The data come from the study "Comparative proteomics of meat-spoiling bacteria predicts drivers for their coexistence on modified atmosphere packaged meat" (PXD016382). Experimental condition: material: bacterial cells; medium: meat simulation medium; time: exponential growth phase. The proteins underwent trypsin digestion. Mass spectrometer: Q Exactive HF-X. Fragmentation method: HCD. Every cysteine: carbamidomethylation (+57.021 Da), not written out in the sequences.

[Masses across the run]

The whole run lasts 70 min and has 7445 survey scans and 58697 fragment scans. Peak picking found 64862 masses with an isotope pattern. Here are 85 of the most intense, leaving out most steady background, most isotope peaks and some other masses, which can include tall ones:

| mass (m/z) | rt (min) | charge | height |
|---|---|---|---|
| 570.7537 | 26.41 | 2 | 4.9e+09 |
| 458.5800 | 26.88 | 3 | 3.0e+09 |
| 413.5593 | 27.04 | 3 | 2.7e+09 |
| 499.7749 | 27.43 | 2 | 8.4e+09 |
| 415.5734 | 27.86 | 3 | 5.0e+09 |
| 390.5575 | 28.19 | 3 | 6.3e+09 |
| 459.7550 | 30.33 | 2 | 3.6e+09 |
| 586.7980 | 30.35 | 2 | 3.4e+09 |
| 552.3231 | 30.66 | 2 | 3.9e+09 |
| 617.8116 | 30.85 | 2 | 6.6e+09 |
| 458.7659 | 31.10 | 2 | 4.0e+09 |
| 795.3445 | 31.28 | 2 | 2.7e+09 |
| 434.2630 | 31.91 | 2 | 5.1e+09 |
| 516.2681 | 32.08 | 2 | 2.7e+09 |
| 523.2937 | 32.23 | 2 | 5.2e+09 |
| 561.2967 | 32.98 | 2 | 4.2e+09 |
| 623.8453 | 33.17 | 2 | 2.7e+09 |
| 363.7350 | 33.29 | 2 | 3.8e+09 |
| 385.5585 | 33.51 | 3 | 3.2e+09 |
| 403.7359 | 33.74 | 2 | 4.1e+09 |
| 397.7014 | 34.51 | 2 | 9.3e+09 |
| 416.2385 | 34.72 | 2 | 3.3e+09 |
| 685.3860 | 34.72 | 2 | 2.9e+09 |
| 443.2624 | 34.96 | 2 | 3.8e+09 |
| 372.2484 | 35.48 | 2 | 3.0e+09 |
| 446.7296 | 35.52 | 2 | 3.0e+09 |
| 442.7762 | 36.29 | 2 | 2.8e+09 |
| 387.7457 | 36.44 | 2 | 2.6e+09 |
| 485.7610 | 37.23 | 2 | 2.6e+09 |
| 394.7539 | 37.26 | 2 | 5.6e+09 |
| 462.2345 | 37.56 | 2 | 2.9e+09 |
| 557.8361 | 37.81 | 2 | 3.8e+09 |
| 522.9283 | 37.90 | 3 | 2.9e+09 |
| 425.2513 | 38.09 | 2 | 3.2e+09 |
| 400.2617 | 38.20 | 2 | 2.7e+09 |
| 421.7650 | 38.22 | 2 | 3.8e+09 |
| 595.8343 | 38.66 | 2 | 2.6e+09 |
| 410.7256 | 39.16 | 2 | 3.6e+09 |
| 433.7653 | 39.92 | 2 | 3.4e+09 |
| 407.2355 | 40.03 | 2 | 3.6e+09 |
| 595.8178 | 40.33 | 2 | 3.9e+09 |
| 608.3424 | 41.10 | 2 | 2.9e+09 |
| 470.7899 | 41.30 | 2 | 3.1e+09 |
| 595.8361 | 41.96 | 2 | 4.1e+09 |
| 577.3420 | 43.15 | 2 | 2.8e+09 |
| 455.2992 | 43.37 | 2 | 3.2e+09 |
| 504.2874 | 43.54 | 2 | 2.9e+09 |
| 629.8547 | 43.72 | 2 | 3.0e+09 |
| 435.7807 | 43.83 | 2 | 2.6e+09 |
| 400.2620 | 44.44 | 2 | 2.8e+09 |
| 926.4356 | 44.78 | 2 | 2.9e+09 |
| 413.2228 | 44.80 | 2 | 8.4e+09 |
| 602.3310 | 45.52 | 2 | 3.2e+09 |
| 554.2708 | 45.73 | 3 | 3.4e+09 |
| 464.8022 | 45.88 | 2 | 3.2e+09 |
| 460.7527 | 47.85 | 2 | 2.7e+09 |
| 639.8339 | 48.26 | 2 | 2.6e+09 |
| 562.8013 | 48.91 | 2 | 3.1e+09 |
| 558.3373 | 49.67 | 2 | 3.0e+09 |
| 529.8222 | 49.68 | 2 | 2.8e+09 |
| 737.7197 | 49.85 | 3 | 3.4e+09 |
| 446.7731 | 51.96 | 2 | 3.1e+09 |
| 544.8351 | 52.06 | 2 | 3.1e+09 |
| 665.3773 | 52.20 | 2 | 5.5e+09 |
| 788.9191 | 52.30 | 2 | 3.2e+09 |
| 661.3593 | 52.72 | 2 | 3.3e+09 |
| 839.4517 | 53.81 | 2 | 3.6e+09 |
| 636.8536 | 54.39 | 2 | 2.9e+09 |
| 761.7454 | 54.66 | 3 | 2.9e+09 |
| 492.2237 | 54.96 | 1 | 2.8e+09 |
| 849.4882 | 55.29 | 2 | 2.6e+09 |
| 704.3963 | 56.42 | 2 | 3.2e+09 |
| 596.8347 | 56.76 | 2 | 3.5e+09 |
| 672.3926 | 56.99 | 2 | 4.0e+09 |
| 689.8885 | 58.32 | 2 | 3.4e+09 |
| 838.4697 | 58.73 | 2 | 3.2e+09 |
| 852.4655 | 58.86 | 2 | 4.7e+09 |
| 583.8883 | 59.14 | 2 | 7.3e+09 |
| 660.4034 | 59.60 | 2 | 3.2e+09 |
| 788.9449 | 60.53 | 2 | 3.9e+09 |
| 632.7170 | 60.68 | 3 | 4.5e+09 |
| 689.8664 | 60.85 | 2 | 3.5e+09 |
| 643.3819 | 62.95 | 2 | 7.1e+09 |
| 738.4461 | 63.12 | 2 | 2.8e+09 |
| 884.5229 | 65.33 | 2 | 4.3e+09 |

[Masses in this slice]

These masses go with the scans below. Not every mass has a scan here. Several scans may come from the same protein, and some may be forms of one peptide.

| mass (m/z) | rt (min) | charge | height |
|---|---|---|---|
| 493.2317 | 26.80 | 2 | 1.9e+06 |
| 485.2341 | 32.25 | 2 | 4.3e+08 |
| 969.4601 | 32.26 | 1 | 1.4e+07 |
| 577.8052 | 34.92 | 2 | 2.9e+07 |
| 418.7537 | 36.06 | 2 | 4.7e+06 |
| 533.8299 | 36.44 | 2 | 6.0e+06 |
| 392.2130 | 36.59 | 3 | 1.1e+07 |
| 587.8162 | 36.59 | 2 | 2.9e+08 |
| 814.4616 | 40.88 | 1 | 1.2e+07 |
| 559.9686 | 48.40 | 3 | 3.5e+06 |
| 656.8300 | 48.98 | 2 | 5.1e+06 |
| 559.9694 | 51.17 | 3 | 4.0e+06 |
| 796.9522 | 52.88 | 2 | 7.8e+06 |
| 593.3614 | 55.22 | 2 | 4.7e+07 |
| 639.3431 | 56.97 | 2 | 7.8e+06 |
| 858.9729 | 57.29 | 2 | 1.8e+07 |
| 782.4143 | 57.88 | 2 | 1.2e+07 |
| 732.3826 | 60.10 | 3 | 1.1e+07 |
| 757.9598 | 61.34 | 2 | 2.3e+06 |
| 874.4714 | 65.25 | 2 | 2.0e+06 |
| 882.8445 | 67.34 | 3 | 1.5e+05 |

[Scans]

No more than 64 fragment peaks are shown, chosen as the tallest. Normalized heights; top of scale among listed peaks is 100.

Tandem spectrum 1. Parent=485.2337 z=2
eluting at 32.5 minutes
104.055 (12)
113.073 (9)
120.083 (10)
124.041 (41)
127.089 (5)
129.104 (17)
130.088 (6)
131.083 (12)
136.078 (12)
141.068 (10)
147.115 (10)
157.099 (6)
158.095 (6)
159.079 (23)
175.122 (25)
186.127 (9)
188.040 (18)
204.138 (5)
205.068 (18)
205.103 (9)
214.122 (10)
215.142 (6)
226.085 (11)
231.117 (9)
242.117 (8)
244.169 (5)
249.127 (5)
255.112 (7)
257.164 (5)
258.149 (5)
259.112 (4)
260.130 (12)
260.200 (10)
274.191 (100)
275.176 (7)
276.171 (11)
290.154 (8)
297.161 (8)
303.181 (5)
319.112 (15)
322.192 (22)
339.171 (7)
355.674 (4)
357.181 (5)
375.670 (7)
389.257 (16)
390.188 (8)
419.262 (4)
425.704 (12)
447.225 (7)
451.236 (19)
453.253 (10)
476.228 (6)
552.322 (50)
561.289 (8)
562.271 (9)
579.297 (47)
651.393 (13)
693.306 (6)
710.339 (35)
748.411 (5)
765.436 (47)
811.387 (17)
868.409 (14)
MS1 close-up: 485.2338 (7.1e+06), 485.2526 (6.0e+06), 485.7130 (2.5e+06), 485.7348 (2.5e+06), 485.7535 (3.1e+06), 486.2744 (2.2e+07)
Peak annotations:
* 175.122 = y1
* 322.192 = y2
* 451.236 = y3
* 579.297 = y4
* 290.154 = y4++
* 710.339 = y5
* 355.674 = y5++
* 811.387 = y6
* 868.409 = y7
* 159.079 = b2
* 260.130 = b3
* 158.095 = y1-NH3
* 561.289 = y4-H2O
* 562.271 = y4-NH3
* 693.306 = y5-NH3
* 425.704 = y7-H2O++
* 141.068 = b2-H2O
* 242.117 = b3-H2O
* 131.083 = a2
* 476.228 = parent-H2O++
* 104.055 = immonium M
* 120.083 = immonium F
Top hit: TGTMQEFR
Reliability: 99%
Next best: none in contention

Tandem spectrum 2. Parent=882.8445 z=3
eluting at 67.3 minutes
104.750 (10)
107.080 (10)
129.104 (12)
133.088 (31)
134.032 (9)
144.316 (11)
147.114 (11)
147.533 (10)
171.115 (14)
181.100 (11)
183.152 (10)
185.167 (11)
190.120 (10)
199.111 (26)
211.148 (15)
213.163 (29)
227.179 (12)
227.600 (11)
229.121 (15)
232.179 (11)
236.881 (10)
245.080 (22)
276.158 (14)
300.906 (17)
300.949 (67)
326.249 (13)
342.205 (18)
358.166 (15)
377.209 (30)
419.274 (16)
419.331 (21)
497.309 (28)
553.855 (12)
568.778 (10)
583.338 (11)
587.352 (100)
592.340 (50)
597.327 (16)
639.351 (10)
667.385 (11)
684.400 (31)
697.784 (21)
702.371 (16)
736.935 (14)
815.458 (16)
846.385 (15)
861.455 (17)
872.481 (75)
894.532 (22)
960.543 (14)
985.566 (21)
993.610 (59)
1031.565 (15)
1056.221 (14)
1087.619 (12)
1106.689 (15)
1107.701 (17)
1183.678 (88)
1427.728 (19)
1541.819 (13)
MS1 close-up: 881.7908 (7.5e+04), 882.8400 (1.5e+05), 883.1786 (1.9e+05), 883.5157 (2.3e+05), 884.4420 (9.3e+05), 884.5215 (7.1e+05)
Peak annotations:
* 147.114 = y1
* 276.158 = y2
* 377.209 = y3
* 587.352 = y5
* 702.371 = y6
* 815.458 = y7
* 872.481 = y8
* 985.566 = y9
* 1183.678 = y11
* 592.340 = y11++
* 1427.728 = y13
* 213.163 = b2
* 326.249 = b3
* 684.400 = b6
* 894.532 = b8
* 993.610 = b9
* 1106.689 = b10
* 129.104 = y1-H2O
* 583.338 = y11-H2O++
* 667.385 = b6-NH3
* 185.167 = a2
* 171.115 = internal IG
* 181.100 = internal TP-H2O
* 183.152 = internal PI-CO
* 199.111 = internal TP
* 211.148 = internal PI
* 227.179 = internal LL
* 229.121 = internal LD
* 245.080 = internal DE
* 342.205 = internal ILD
* 358.166 = internal LDE
* 597.327 = internal PTIGLD
* 1107.701 = b10 isotope
Top hit: VLLQETPIVILDEPTIGLDPITEK
Reliability: 99%
Next best: none in contention

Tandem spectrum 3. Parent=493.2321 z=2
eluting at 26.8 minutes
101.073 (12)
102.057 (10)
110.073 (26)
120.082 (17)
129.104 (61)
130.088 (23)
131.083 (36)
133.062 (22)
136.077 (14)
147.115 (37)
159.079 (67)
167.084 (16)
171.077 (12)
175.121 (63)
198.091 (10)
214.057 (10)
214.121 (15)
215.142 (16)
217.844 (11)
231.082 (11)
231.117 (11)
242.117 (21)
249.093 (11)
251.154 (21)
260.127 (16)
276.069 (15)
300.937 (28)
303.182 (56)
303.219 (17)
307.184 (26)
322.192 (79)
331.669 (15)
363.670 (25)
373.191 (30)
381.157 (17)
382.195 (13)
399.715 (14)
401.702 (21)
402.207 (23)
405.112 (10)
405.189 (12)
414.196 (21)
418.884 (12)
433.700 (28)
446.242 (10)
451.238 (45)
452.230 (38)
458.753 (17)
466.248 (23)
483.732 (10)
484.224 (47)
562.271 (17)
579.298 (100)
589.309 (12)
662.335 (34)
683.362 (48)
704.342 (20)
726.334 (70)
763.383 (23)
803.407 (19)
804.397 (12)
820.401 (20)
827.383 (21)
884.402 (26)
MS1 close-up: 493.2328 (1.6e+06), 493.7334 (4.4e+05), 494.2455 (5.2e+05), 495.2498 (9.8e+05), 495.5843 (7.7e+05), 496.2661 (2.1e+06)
Relative to scan 1, this peptide measures about 16.00 Da heavier. Shared peaks include that scan's b2, b3, y1, y2, y3 and y4. Shifted by that mass, divided by the ion's charge: that scan's y5 to 726.334, y5++ to 363.670, y6 to 827.383, y7 to 884.402.
Peak annotations:
* 175.121 = y1
* 322.192 = y2
* 451.238 = y3
* 579.298 = y4
* 726.334 = y5
* 363.670 = y5++
* 827.383 = y6
* 414.196 = y6++
* 884.402 = y7
* 159.079 = b2
* 260.127 = b3
* 562.271 = y4-NH3
* 662.335 = y5-CH4SO
* 331.669 = y5-CH4SO++
* 763.383 = y6-CH4SO
* 382.195 = y6-CH4SO++
* 405.189 = y6-H2O++
* 820.401 = y7-CH4SO
* 433.700 = y7-H2O++
* 242.117 = b3-H2O
* 131.083 = a2
* 484.224 = parent-H2O++
* 231.082 = internal TM(ox)-H2O
* 249.093 = internal TM(ox)
* 101.073 = immonium Q
* 102.057 = immonium E
* 120.082 = immonium F
Top hit: TGTM(ox)QEFR
Reliability: 99%
Next best: none in contention

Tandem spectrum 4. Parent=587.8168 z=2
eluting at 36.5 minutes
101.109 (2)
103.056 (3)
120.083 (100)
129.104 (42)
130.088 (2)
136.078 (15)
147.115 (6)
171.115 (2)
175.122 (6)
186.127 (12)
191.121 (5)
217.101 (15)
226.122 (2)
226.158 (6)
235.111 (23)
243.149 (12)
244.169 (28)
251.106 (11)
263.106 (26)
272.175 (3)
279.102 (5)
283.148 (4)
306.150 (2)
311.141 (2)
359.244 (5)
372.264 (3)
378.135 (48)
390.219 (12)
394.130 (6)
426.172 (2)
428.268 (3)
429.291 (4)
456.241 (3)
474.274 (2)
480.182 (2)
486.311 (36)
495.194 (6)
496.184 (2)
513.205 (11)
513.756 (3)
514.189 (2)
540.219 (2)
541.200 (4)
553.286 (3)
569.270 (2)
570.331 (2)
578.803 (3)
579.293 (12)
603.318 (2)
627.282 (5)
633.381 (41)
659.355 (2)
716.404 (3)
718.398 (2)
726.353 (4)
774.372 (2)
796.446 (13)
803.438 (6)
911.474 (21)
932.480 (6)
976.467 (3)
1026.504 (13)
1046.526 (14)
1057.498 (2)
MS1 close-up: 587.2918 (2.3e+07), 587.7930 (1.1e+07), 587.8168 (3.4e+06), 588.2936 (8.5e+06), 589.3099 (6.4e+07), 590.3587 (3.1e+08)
Peak annotations:
* 175.122 = y1
* 359.244 = y3
* 474.274 = y4
* 603.318 = y5
* 716.404 = y6
* 803.438 = y7
* 932.480 = y8
* 1046.526 = y9
* 243.149 = b2
* 226.122 = b2-NH3
* 101.109 = a1
Top hit: KNESLEDALR
Reliability: 90%
Next best: none in contention
Likely also present: FDDYFGGKPK/2 at m/z 587.29, with y1 147.115, y2 244.169, b2 263.106, y3 372.264, b3 378.135, y4 429.291, y5 486.311, b4 541.200, y6 633.381, y7 796.446, y8 911.474, y9 1026.504

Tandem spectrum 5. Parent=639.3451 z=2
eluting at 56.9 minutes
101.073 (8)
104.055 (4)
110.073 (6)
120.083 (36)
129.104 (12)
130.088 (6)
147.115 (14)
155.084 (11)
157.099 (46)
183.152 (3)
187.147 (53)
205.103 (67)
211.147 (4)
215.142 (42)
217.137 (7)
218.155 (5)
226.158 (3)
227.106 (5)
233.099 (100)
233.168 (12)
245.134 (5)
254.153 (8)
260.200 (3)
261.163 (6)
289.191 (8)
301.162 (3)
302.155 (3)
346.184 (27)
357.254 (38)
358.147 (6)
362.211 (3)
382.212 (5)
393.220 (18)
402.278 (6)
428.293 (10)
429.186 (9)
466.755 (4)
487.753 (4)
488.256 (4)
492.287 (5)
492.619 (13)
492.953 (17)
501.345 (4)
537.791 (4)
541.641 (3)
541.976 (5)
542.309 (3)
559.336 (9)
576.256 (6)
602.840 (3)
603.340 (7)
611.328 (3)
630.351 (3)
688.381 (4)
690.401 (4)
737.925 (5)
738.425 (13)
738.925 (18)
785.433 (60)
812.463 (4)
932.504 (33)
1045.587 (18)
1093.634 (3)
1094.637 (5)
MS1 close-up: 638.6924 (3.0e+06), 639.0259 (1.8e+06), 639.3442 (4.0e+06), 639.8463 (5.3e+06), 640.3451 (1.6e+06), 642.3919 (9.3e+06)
Peak annotations:
* 147.115 = y1
* 260.200 = y2
* 357.254 = y3
* 428.293 = y4
* 559.336 = y5
* 688.381 = y6
* 785.433 = y7
* 393.220 = y7++
* 932.504 = y8
* 466.755 = y8++
* 1045.587 = y9
* 233.099 = b2
* 346.184 = b3
* 129.104 = y1-H2O
* 130.088 = y1-NH3
* 542.309 = y5-NH3
* 205.103 = a2
* 183.152 = internal PL-CO
* 211.147 = internal PL
* 227.106 = internal PE
* 233.168 = internal IF-CO
* 245.134 = internal MI
* 261.163 = internal IF
* 358.147 = internal PEM
* 429.186 = internal PEMA
* 104.055 = immonium M
* 120.083 = immonium F
Top hit: TMIFPEMAPLK
Reliability: 99%
Next best: none in contention

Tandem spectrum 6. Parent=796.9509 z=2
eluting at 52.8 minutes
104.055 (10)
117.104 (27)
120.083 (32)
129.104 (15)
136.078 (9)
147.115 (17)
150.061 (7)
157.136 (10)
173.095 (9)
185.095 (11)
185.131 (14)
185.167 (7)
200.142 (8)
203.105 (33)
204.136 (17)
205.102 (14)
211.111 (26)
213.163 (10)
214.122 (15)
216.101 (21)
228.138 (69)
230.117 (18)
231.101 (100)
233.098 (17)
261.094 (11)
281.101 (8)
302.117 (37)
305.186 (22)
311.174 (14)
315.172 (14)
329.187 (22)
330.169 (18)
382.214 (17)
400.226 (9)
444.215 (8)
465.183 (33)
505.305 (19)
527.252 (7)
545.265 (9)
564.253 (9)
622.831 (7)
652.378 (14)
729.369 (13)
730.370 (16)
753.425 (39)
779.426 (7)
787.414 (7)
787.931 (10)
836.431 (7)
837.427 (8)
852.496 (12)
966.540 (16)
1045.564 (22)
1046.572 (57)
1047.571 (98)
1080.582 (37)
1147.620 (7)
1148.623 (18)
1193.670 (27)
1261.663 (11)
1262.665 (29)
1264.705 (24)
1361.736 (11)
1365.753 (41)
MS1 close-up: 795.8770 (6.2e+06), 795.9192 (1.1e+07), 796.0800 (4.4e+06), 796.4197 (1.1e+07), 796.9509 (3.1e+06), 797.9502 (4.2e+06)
Peak annotations:
* 147.115 = y1
* 204.136 = y2
* 305.186 = y3
* 505.305 = y5
* 652.378 = y6
* 753.425 = y7
* 852.496 = y8
* 966.540 = y9
* 1080.582 = y10
* 1193.670 = y11
* 1264.705 = y12
* 1365.753 = y13
* 228.138 = b2
* 329.187 = b3
* 400.226 = b4
* 129.104 = y1-H2O
* 211.111 = b2-NH3
* 311.174 = b3-H2O
* 382.214 = b4-H2O
* 200.142 = a2
* 315.172 = internal NVT
* 120.083 = immonium F
Top hit: VQTALNNVTFSLTGK
Reliability: 99%
Next best: none in contention

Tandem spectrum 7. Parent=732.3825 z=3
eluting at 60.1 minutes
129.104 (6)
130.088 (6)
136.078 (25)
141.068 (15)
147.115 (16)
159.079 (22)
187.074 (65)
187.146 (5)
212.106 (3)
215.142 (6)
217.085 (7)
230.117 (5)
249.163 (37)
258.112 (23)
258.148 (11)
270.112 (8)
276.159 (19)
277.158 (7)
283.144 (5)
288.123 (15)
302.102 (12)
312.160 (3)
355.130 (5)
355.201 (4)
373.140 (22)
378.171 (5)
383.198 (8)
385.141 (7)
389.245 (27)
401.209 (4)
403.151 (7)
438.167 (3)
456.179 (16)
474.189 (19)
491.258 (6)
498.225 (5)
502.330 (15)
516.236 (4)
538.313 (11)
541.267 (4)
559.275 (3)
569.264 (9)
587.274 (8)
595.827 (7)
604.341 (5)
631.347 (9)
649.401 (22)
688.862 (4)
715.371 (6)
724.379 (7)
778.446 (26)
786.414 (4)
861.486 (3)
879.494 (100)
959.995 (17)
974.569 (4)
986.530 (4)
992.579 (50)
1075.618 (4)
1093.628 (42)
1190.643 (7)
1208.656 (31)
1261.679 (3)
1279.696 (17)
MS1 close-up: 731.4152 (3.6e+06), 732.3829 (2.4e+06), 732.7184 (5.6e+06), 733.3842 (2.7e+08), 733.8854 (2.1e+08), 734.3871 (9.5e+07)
Peak annotations:
* 147.115 = y1
* 276.159 = y2
* 389.245 = y3
* 786.414 = y6
* 986.530 = y8
* 959.995 = y17++
* 277.158 = b2
* 129.104 = y1-H2O
* 130.088 = y1-NH3
* 258.148 = y2-H2O
* 249.163 = a2
* 383.198 = internal GPID
* 136.078 = immonium Y
Top hit: YIGPIDGHDIQSLSYFLEK
Reliability: 90%
Next best: none in contention

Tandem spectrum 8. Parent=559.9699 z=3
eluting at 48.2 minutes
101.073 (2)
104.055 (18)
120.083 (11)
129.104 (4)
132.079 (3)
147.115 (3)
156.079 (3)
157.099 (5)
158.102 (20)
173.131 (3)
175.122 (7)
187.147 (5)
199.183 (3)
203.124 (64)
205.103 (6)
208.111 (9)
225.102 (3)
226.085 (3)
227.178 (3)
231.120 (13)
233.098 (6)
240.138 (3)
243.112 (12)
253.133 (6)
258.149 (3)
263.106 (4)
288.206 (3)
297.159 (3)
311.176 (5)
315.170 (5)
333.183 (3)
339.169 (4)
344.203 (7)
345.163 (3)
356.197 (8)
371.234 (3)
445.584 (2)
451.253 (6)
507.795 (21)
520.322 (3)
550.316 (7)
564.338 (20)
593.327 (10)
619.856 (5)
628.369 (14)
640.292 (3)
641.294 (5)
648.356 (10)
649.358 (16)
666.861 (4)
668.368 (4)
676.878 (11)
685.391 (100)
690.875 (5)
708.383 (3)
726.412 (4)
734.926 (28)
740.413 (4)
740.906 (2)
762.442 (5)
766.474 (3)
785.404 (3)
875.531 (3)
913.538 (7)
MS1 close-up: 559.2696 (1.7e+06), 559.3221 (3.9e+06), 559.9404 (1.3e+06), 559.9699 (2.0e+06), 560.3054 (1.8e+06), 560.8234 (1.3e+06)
Compared with scan 5, this peptide measures about 400.21 Da heavier. Recurring here: scan 5's b2. Shifted by that mass, divided by the ion's charge: scan 5's y7++ to 593.327 (y10++ here), y8++ to 666.861 (y11++ here).
Peak annotations:
* 175.122 = y1
* 593.327 = y10++
* 666.861 = y11++
* 233.098 = b2
* 205.103 = a2
* 104.055 = immonium M
* 120.083 = immonium F
Top hit: TMIFPEM(ox)APLKVER
Reliability: 90%
Next best: none in contention

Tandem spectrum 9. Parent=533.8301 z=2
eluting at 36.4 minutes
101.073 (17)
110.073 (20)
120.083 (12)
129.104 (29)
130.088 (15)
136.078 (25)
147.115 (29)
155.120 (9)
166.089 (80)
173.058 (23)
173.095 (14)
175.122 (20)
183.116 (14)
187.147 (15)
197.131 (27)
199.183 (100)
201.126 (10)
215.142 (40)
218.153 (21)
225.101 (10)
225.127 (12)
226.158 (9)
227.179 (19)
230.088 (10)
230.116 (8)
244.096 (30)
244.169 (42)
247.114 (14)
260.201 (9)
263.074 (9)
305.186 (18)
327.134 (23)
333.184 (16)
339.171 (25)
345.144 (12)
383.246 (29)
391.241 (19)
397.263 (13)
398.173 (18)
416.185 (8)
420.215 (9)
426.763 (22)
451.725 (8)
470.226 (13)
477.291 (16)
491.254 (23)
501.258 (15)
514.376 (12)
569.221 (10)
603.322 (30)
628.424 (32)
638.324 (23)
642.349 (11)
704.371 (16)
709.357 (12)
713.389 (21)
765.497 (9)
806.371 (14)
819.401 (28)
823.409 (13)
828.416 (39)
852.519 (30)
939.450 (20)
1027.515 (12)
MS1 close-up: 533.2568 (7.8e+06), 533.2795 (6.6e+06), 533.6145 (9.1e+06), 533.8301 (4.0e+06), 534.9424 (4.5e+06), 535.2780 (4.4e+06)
Peak annotations:
* 175.122 = y1
* 514.376 = y4
* 628.424 = y5
* 383.246 = y6++
* 852.519 = y7
* 426.763 = y7++
* 477.291 = y8++
* 215.142 = b2
* 197.131 = b2-H2O
* 187.147 = a2
* 110.073 = immonium H
Top hit: LTSHNLILR
Reliability: 99%
Next best: none in contention
Likely also present: VM(ox)DTPDFPK/2 at m/z 533.26, with y1 147.115, y2 244.169, b2 247.114, y3 391.241, y5 603.322, y6 704.371, y7 819.401

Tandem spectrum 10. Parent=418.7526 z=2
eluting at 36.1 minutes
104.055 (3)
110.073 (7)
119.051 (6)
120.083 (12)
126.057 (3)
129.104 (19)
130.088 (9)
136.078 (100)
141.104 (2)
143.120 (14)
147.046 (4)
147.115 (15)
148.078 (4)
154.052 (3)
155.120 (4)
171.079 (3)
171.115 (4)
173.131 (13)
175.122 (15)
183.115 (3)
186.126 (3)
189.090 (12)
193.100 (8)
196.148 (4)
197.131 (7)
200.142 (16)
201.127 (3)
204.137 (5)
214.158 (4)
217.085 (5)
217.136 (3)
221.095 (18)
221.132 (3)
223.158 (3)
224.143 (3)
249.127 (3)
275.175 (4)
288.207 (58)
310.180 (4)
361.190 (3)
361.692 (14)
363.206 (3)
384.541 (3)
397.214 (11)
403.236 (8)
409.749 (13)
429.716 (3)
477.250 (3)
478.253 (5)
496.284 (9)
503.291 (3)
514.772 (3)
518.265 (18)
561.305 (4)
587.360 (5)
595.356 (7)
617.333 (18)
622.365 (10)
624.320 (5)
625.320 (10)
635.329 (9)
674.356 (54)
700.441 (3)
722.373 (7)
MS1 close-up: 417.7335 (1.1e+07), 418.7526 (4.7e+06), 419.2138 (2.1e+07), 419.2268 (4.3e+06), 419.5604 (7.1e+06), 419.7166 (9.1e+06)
Peak annotations:
* 147.115 = y1
* 310.180 = y2
* 397.214 = y3
* 496.284 = y4
* 595.356 = y5
* 129.104 = y1-H2O
* 130.088 = y1-NH3
* 224.143 = b2-H2O
* 214.158 = a2
* 409.749 = parent-H2O++
* 136.078 = immonium Y
Top hit: QLVVSYK
Reliability: 99%
Next best: none in contention

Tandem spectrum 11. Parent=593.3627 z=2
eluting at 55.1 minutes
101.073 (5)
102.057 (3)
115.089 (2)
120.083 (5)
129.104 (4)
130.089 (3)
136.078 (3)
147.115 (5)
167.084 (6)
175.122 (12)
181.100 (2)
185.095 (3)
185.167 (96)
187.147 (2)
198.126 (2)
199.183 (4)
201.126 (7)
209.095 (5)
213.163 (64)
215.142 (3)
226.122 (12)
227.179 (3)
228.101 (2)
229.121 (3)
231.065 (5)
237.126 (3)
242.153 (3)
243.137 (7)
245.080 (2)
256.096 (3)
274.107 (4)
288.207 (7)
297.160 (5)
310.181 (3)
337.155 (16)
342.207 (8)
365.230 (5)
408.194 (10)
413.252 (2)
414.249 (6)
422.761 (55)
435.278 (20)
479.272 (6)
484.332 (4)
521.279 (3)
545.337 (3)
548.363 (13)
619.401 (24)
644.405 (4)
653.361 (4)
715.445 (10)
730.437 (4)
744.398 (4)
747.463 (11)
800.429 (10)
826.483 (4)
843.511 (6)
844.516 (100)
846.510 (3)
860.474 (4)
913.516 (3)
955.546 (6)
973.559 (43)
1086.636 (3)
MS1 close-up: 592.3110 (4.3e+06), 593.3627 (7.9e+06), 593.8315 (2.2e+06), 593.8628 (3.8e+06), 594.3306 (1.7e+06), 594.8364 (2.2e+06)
Peak annotations:
* 175.122 = y1
* 288.207 = y2
* 435.278 = y3
* 548.363 = y4
* 619.401 = y5
* 747.463 = y6
* 844.516 = y7
* 422.761 = y7++
* 973.559 = y8
* 1086.636 = y9
* 213.163 = b2
* 342.207 = b3
* 730.437 = y6-NH3
* 414.249 = y7-NH3++
* 955.546 = y8-H2O
* 185.167 = a2
* 198.126 = internal PQ-CO
* 215.142 = internal IE-CO
* 226.122 = internal PQ
* 243.137 = internal IE
* 297.160 = internal PQA
* 101.073 = immonium Q
* 102.057 = immonium E
* 120.083 = immonium F
Top hit: VIEPQALFIR
Reliability: 99%
Next best: none in contention

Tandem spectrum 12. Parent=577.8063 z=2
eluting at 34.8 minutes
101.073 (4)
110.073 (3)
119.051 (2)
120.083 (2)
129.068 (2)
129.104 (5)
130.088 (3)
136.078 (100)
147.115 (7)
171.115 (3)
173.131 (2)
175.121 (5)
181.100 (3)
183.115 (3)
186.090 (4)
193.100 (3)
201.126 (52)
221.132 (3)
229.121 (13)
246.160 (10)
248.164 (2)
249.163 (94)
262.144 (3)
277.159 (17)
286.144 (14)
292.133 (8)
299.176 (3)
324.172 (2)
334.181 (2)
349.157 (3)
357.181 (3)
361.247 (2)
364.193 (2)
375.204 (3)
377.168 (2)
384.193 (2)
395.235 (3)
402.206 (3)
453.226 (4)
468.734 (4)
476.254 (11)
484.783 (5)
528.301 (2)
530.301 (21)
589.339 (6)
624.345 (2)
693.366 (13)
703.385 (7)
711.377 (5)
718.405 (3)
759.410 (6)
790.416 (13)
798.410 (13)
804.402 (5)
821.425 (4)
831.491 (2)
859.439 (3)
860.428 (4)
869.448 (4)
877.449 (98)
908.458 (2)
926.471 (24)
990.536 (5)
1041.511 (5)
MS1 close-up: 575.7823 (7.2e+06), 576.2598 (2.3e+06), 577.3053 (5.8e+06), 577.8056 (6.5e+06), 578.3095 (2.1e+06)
Peak annotations:
* 147.115 = y1
* 530.301 = y6
* 693.366 = y7
* 821.425 = y8
* 1041.511 = y10
* 171.115 = b2
* 334.181 = b3
* 129.104 = y1-H2O
* 130.088 = y1-NH3
* 201.126 = y2-NH3
* 804.402 = y8-NH3
* 349.157 = internal GYQ
* 384.193 = internal PGSAA
* 101.073 = immonium Q
* 136.078 = immonium Y
Top hit: LGYQYPGSAAK
Reliability: 90%
Next best: none in contention
Likely also present: YISSNLTEAR/2 at m/z 577.30, with y1 175.121, y2 246.160, b2 277.159, b3 364.193, y3 375.204, y4 476.254, y5 589.339, y6 703.385, y7 790.416, y8 877.449, y9 990.536

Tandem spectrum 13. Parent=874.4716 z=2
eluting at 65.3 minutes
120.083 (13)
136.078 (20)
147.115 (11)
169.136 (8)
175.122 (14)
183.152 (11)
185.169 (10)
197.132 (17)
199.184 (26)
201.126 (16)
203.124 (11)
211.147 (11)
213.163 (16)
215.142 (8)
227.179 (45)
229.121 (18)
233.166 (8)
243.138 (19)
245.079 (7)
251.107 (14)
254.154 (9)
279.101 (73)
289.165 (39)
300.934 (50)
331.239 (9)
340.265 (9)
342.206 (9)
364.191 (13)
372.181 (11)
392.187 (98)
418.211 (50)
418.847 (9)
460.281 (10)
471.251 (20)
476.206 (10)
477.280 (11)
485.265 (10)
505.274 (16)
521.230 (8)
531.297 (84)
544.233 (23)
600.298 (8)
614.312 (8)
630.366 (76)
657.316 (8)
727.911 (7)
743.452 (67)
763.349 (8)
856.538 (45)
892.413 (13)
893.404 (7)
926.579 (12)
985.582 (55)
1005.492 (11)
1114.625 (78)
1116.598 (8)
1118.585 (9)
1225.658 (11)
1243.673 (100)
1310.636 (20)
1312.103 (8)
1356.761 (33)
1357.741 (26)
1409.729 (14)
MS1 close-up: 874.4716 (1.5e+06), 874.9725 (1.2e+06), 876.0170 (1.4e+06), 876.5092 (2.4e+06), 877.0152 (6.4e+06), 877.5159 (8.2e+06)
Peak annotations:
* 175.122 = y1
* 289.165 = y2
* 418.211 = y3
* 531.297 = y4
* 630.366 = y5
* 743.452 = y6
* 856.538 = y7
* 985.582 = y8
* 1114.625 = y9
* 1243.673 = y10
* 1356.761 = y11
* 279.101 = b2
* 392.187 = b3
* 505.274 = b4
* 892.413 = b7
* 1005.492 = b8
* 1118.585 = b9
* 1225.658 = y10-H2O
* 251.107 = a2
* 364.191 = a3
* 477.280 = a4
* 185.169 = internal LV-CO
* 199.184 = internal LL-CO
* 201.126 = internal DL-CO
* 213.163 = internal LV
* 215.142 = internal LE-CO
* 227.179 = internal LL
* 229.121 = internal DL
* 243.138 = internal LE
* 342.206 = internal DLL
* 372.181 = internal LEE
* 471.251 = internal DLLE
* 485.265 = internal LLEE
* 136.078 = immonium Y
Top hit: YDLLEEELLVIENR
Reliability: 99%
Next best: none in contention

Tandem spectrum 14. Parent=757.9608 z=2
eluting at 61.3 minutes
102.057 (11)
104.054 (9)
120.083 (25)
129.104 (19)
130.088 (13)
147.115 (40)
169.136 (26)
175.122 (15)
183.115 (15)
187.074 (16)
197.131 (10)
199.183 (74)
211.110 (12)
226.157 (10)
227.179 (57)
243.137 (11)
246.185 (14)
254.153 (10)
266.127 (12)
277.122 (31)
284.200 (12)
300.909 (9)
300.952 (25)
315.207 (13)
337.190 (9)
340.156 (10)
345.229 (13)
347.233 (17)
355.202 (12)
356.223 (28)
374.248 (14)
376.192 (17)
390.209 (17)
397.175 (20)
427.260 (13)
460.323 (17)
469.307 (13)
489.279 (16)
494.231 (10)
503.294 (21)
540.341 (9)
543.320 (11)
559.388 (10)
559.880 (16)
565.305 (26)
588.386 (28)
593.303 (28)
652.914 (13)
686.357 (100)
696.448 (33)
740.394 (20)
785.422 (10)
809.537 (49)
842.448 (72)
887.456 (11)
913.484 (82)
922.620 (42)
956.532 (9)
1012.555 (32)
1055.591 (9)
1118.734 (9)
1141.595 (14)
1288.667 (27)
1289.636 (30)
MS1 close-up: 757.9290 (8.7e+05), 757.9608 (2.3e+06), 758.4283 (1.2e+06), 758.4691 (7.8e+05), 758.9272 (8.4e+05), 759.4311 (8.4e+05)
Peak annotations:
* 147.115 = y1
* 246.185 = y2
* 347.233 = y3
* 460.323 = y4
* 559.388 = y5
* 696.448 = y6
* 809.537 = y7
* 922.620 = y8
* 1118.734 = y10
* 559.880 = y10++
* 588.386 = y11++
* 652.914 = y12++
* 211.110 = b2
* 340.156 = b3
* 397.175 = b4
* 494.231 = b5
* 593.303 = b6
* 956.532 = b9
* 1055.591 = b10
* 129.104 = y1-H2O
* 130.088 = y1-NH3
* 183.115 = a2
* 565.305 = a6
* 254.153 = internal GPV
* 102.057 = immonium E
Top hit: (pyro)-QVEGPVILHVLTVK
Reliability: 99%
Next best: none in contention
Likely also present: ILFEVAGVPEDVAR/2 at m/z 757.92, with y1 175.122, b2 227.179, y3 345.229, b3 374.248, b4 503.294, y6 686.357, y7 785.422, y8 842.448, y9 913.484, y10 1012.555, y11 1141.595, y12 1288.667

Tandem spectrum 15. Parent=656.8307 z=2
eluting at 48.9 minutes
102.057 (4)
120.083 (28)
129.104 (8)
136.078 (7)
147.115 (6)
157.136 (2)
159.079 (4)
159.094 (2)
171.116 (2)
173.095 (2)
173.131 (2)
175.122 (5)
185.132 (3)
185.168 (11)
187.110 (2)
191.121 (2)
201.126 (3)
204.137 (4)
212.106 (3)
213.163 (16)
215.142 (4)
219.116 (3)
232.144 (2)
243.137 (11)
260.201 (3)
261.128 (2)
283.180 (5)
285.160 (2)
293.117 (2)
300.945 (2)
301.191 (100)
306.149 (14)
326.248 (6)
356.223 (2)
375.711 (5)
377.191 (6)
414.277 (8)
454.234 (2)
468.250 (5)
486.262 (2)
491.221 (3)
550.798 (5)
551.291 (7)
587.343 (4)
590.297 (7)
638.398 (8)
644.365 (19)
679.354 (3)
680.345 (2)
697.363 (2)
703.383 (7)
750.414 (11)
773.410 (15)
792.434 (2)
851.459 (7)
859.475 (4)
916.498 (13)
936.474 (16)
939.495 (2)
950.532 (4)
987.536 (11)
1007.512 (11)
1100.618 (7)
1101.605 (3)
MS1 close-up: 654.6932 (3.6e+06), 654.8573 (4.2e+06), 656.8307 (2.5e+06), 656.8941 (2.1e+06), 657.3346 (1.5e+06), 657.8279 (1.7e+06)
Peak annotations:
* 175.122 = y1
* 587.343 = y5
* 644.365 = y6
* 773.410 = y7
* 936.474 = y8
* 1007.512 = y9
* 159.079 = b2
* 306.149 = b3
* 377.191 = b4
* 102.057 = immonium E
* 120.083 = immonium F
* 136.078 = immonium Y
Top hit: TGFAYEGPIAMR
Reliability: 99%
Next best: none in contention

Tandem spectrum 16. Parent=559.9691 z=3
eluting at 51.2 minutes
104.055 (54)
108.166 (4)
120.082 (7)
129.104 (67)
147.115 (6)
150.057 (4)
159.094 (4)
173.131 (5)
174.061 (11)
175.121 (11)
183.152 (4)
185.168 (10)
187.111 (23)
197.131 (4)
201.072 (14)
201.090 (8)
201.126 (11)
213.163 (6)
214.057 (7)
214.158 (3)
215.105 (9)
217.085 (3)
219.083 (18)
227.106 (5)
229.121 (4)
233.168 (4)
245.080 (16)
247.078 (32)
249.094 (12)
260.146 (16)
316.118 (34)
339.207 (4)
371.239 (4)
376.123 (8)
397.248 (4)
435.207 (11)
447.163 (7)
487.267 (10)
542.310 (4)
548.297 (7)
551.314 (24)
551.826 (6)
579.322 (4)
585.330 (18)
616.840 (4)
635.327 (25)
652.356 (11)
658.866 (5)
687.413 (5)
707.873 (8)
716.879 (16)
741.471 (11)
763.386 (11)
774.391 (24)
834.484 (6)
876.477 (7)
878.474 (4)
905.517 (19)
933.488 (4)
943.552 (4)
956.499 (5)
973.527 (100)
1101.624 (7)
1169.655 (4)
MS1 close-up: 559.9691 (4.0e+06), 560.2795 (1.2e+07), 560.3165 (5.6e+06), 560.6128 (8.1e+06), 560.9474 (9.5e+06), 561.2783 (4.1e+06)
Peak annotations:
* 175.121 = y1
* 741.471 = y6
* 371.239 = y6++
* 943.552 = y8
* 1169.655 = y10
* 585.330 = y10++
* 658.866 = y11++
* 249.094 = b2
* 104.055 = immonium M
* 120.082 = immonium F
Top hit: TM(ox)IFPEMAPLKVER
Reliability: 90%
Next best: none in contention
Likely also present: MDEAMKPLQSLMER/3 at m/z 560.28, with b2 247.078, b3 376.123, y3 435.207, b4 447.163, y4 548.297, y5 635.327, y6 763.386, y7 876.477, y8 973.527, y9 1101.624

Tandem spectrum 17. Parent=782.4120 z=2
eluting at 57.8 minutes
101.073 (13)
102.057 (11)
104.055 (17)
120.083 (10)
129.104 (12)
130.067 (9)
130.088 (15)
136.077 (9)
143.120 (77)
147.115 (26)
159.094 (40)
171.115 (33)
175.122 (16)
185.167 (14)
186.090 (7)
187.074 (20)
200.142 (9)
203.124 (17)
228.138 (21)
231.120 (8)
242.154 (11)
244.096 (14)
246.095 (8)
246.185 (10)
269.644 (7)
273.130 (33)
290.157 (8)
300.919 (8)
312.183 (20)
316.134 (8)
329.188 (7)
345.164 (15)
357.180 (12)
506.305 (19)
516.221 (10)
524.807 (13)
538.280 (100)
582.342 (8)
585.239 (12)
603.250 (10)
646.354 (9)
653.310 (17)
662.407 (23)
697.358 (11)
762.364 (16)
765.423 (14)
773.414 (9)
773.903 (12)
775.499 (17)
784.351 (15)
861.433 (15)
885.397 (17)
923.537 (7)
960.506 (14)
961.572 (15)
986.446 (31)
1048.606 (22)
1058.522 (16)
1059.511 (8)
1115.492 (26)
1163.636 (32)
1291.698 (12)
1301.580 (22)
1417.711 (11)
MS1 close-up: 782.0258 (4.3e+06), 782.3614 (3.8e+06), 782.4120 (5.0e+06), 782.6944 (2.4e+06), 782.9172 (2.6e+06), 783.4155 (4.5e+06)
Peak annotations:
* 147.115 = y1
* 246.185 = y2
* 506.305 = y4
* 662.407 = y5
* 775.499 = y6
* 961.572 = y7
* 1048.606 = y8
* 524.807 = y8++
* 1163.636 = y9
* 1291.698 = y10
* 646.354 = y10++
* 273.130 = b2
* 516.221 = b4
* 603.250 = b5
* 1058.522 = b8
* 1417.711 = b11
* 129.104 = y1-H2O
* 130.088 = y1-NH3
* 585.239 = b5-H2O
* 885.397 = b7-NH3
* 773.414 = parent-H2O++
* 773.903 = parent-NH3++
* 357.180 = internal LQD
* 101.073 = immonium Q
* 104.055 = immonium M
* 136.077 = immonium Y
* 159.094 = immonium W
Top hit: (fo)-MLQDSWIRPYVK
Reliability: 80%
Next best: none in contention

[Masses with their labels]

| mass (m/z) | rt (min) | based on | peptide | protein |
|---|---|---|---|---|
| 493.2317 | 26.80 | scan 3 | TGTM(ox)QEFR | rpsU |
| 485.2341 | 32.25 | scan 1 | TGTMQEFR | rpsU |
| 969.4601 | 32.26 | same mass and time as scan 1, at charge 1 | TGTMQEFR | rpsU |
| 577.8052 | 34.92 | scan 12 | LGYQYPGSAAK | cydC |
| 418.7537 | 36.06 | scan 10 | QLVVSYK | Signal transduction histidine-protein kinase ArlS (A0A1D2KQU3) |
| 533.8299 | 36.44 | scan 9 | LTSHNLILR | cydC |
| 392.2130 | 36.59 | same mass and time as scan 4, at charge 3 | KNESLEDALR | rpsU |
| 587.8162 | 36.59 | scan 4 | KNESLEDALR | rpsU |
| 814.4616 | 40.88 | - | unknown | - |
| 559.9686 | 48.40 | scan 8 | TMIFPEM(ox)APLKVER | cydC |
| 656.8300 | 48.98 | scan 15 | TGFAYEGPIAMR | dxs |
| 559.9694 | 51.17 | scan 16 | TM(ox)IFPEMAPLKVER | cydC |
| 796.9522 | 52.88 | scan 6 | VQTALNNVTFSLTGK | Signal transduction histidine-protein kinase ArlS (A0A1D2KQU3) |
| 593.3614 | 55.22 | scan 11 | VIEPQALFIR | cydC |
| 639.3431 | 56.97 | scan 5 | TMIFPEMAPLK | cydC |
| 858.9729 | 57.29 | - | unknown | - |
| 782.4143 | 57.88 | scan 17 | (fo)-MLQDSWIRPYVK (uncertain) | cydC, if the peptide is right |
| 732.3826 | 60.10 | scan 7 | YIGPIDGHDIQSLSYFLEK | dxs |
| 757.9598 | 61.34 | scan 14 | (pyro)-QVEGPVILHVLTVK | dxs |
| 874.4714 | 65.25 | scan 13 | YDLLEEELLVIENR | cydC |
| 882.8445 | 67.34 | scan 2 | VLLQETPIVILDEPTIGLDPITEK | cydC |

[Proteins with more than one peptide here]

- Scans 1, 3 and 4: 2 peptides of Small ribosomal subunit protein bS21 (rpsU, A0A1D2LIK1). These scans cover residues 8-17 and 26-33 of its 57 residues.
- Scans 2, 5, 8, 9, 11, 12, 13 and 16: 7 peptides of Thiol reductant ABC exporter subunit CydC (cydC, A0A1D2M062). These scans cover residues 79-87, 99-108, 223-236, 332-356 and 491-514 of its 584 residues. Scan 17 may belong here too.
- Scans 6 and 10: 2 peptides of Signal transduction histidine-protein kinase ArlS (BTBSAS_20221, A0A1D2KQU3). These scans cover residues 53-67 and 445-451 of its 491 residues.
- Scans 7, 14 and 15: 3 peptides of 1-deoxy-D-xylulose-5-phosphate synthase (dxs, A0A2X0QWQ0). These scans cover residues 218-236, 239-252 and 431-442 of its 595 residues.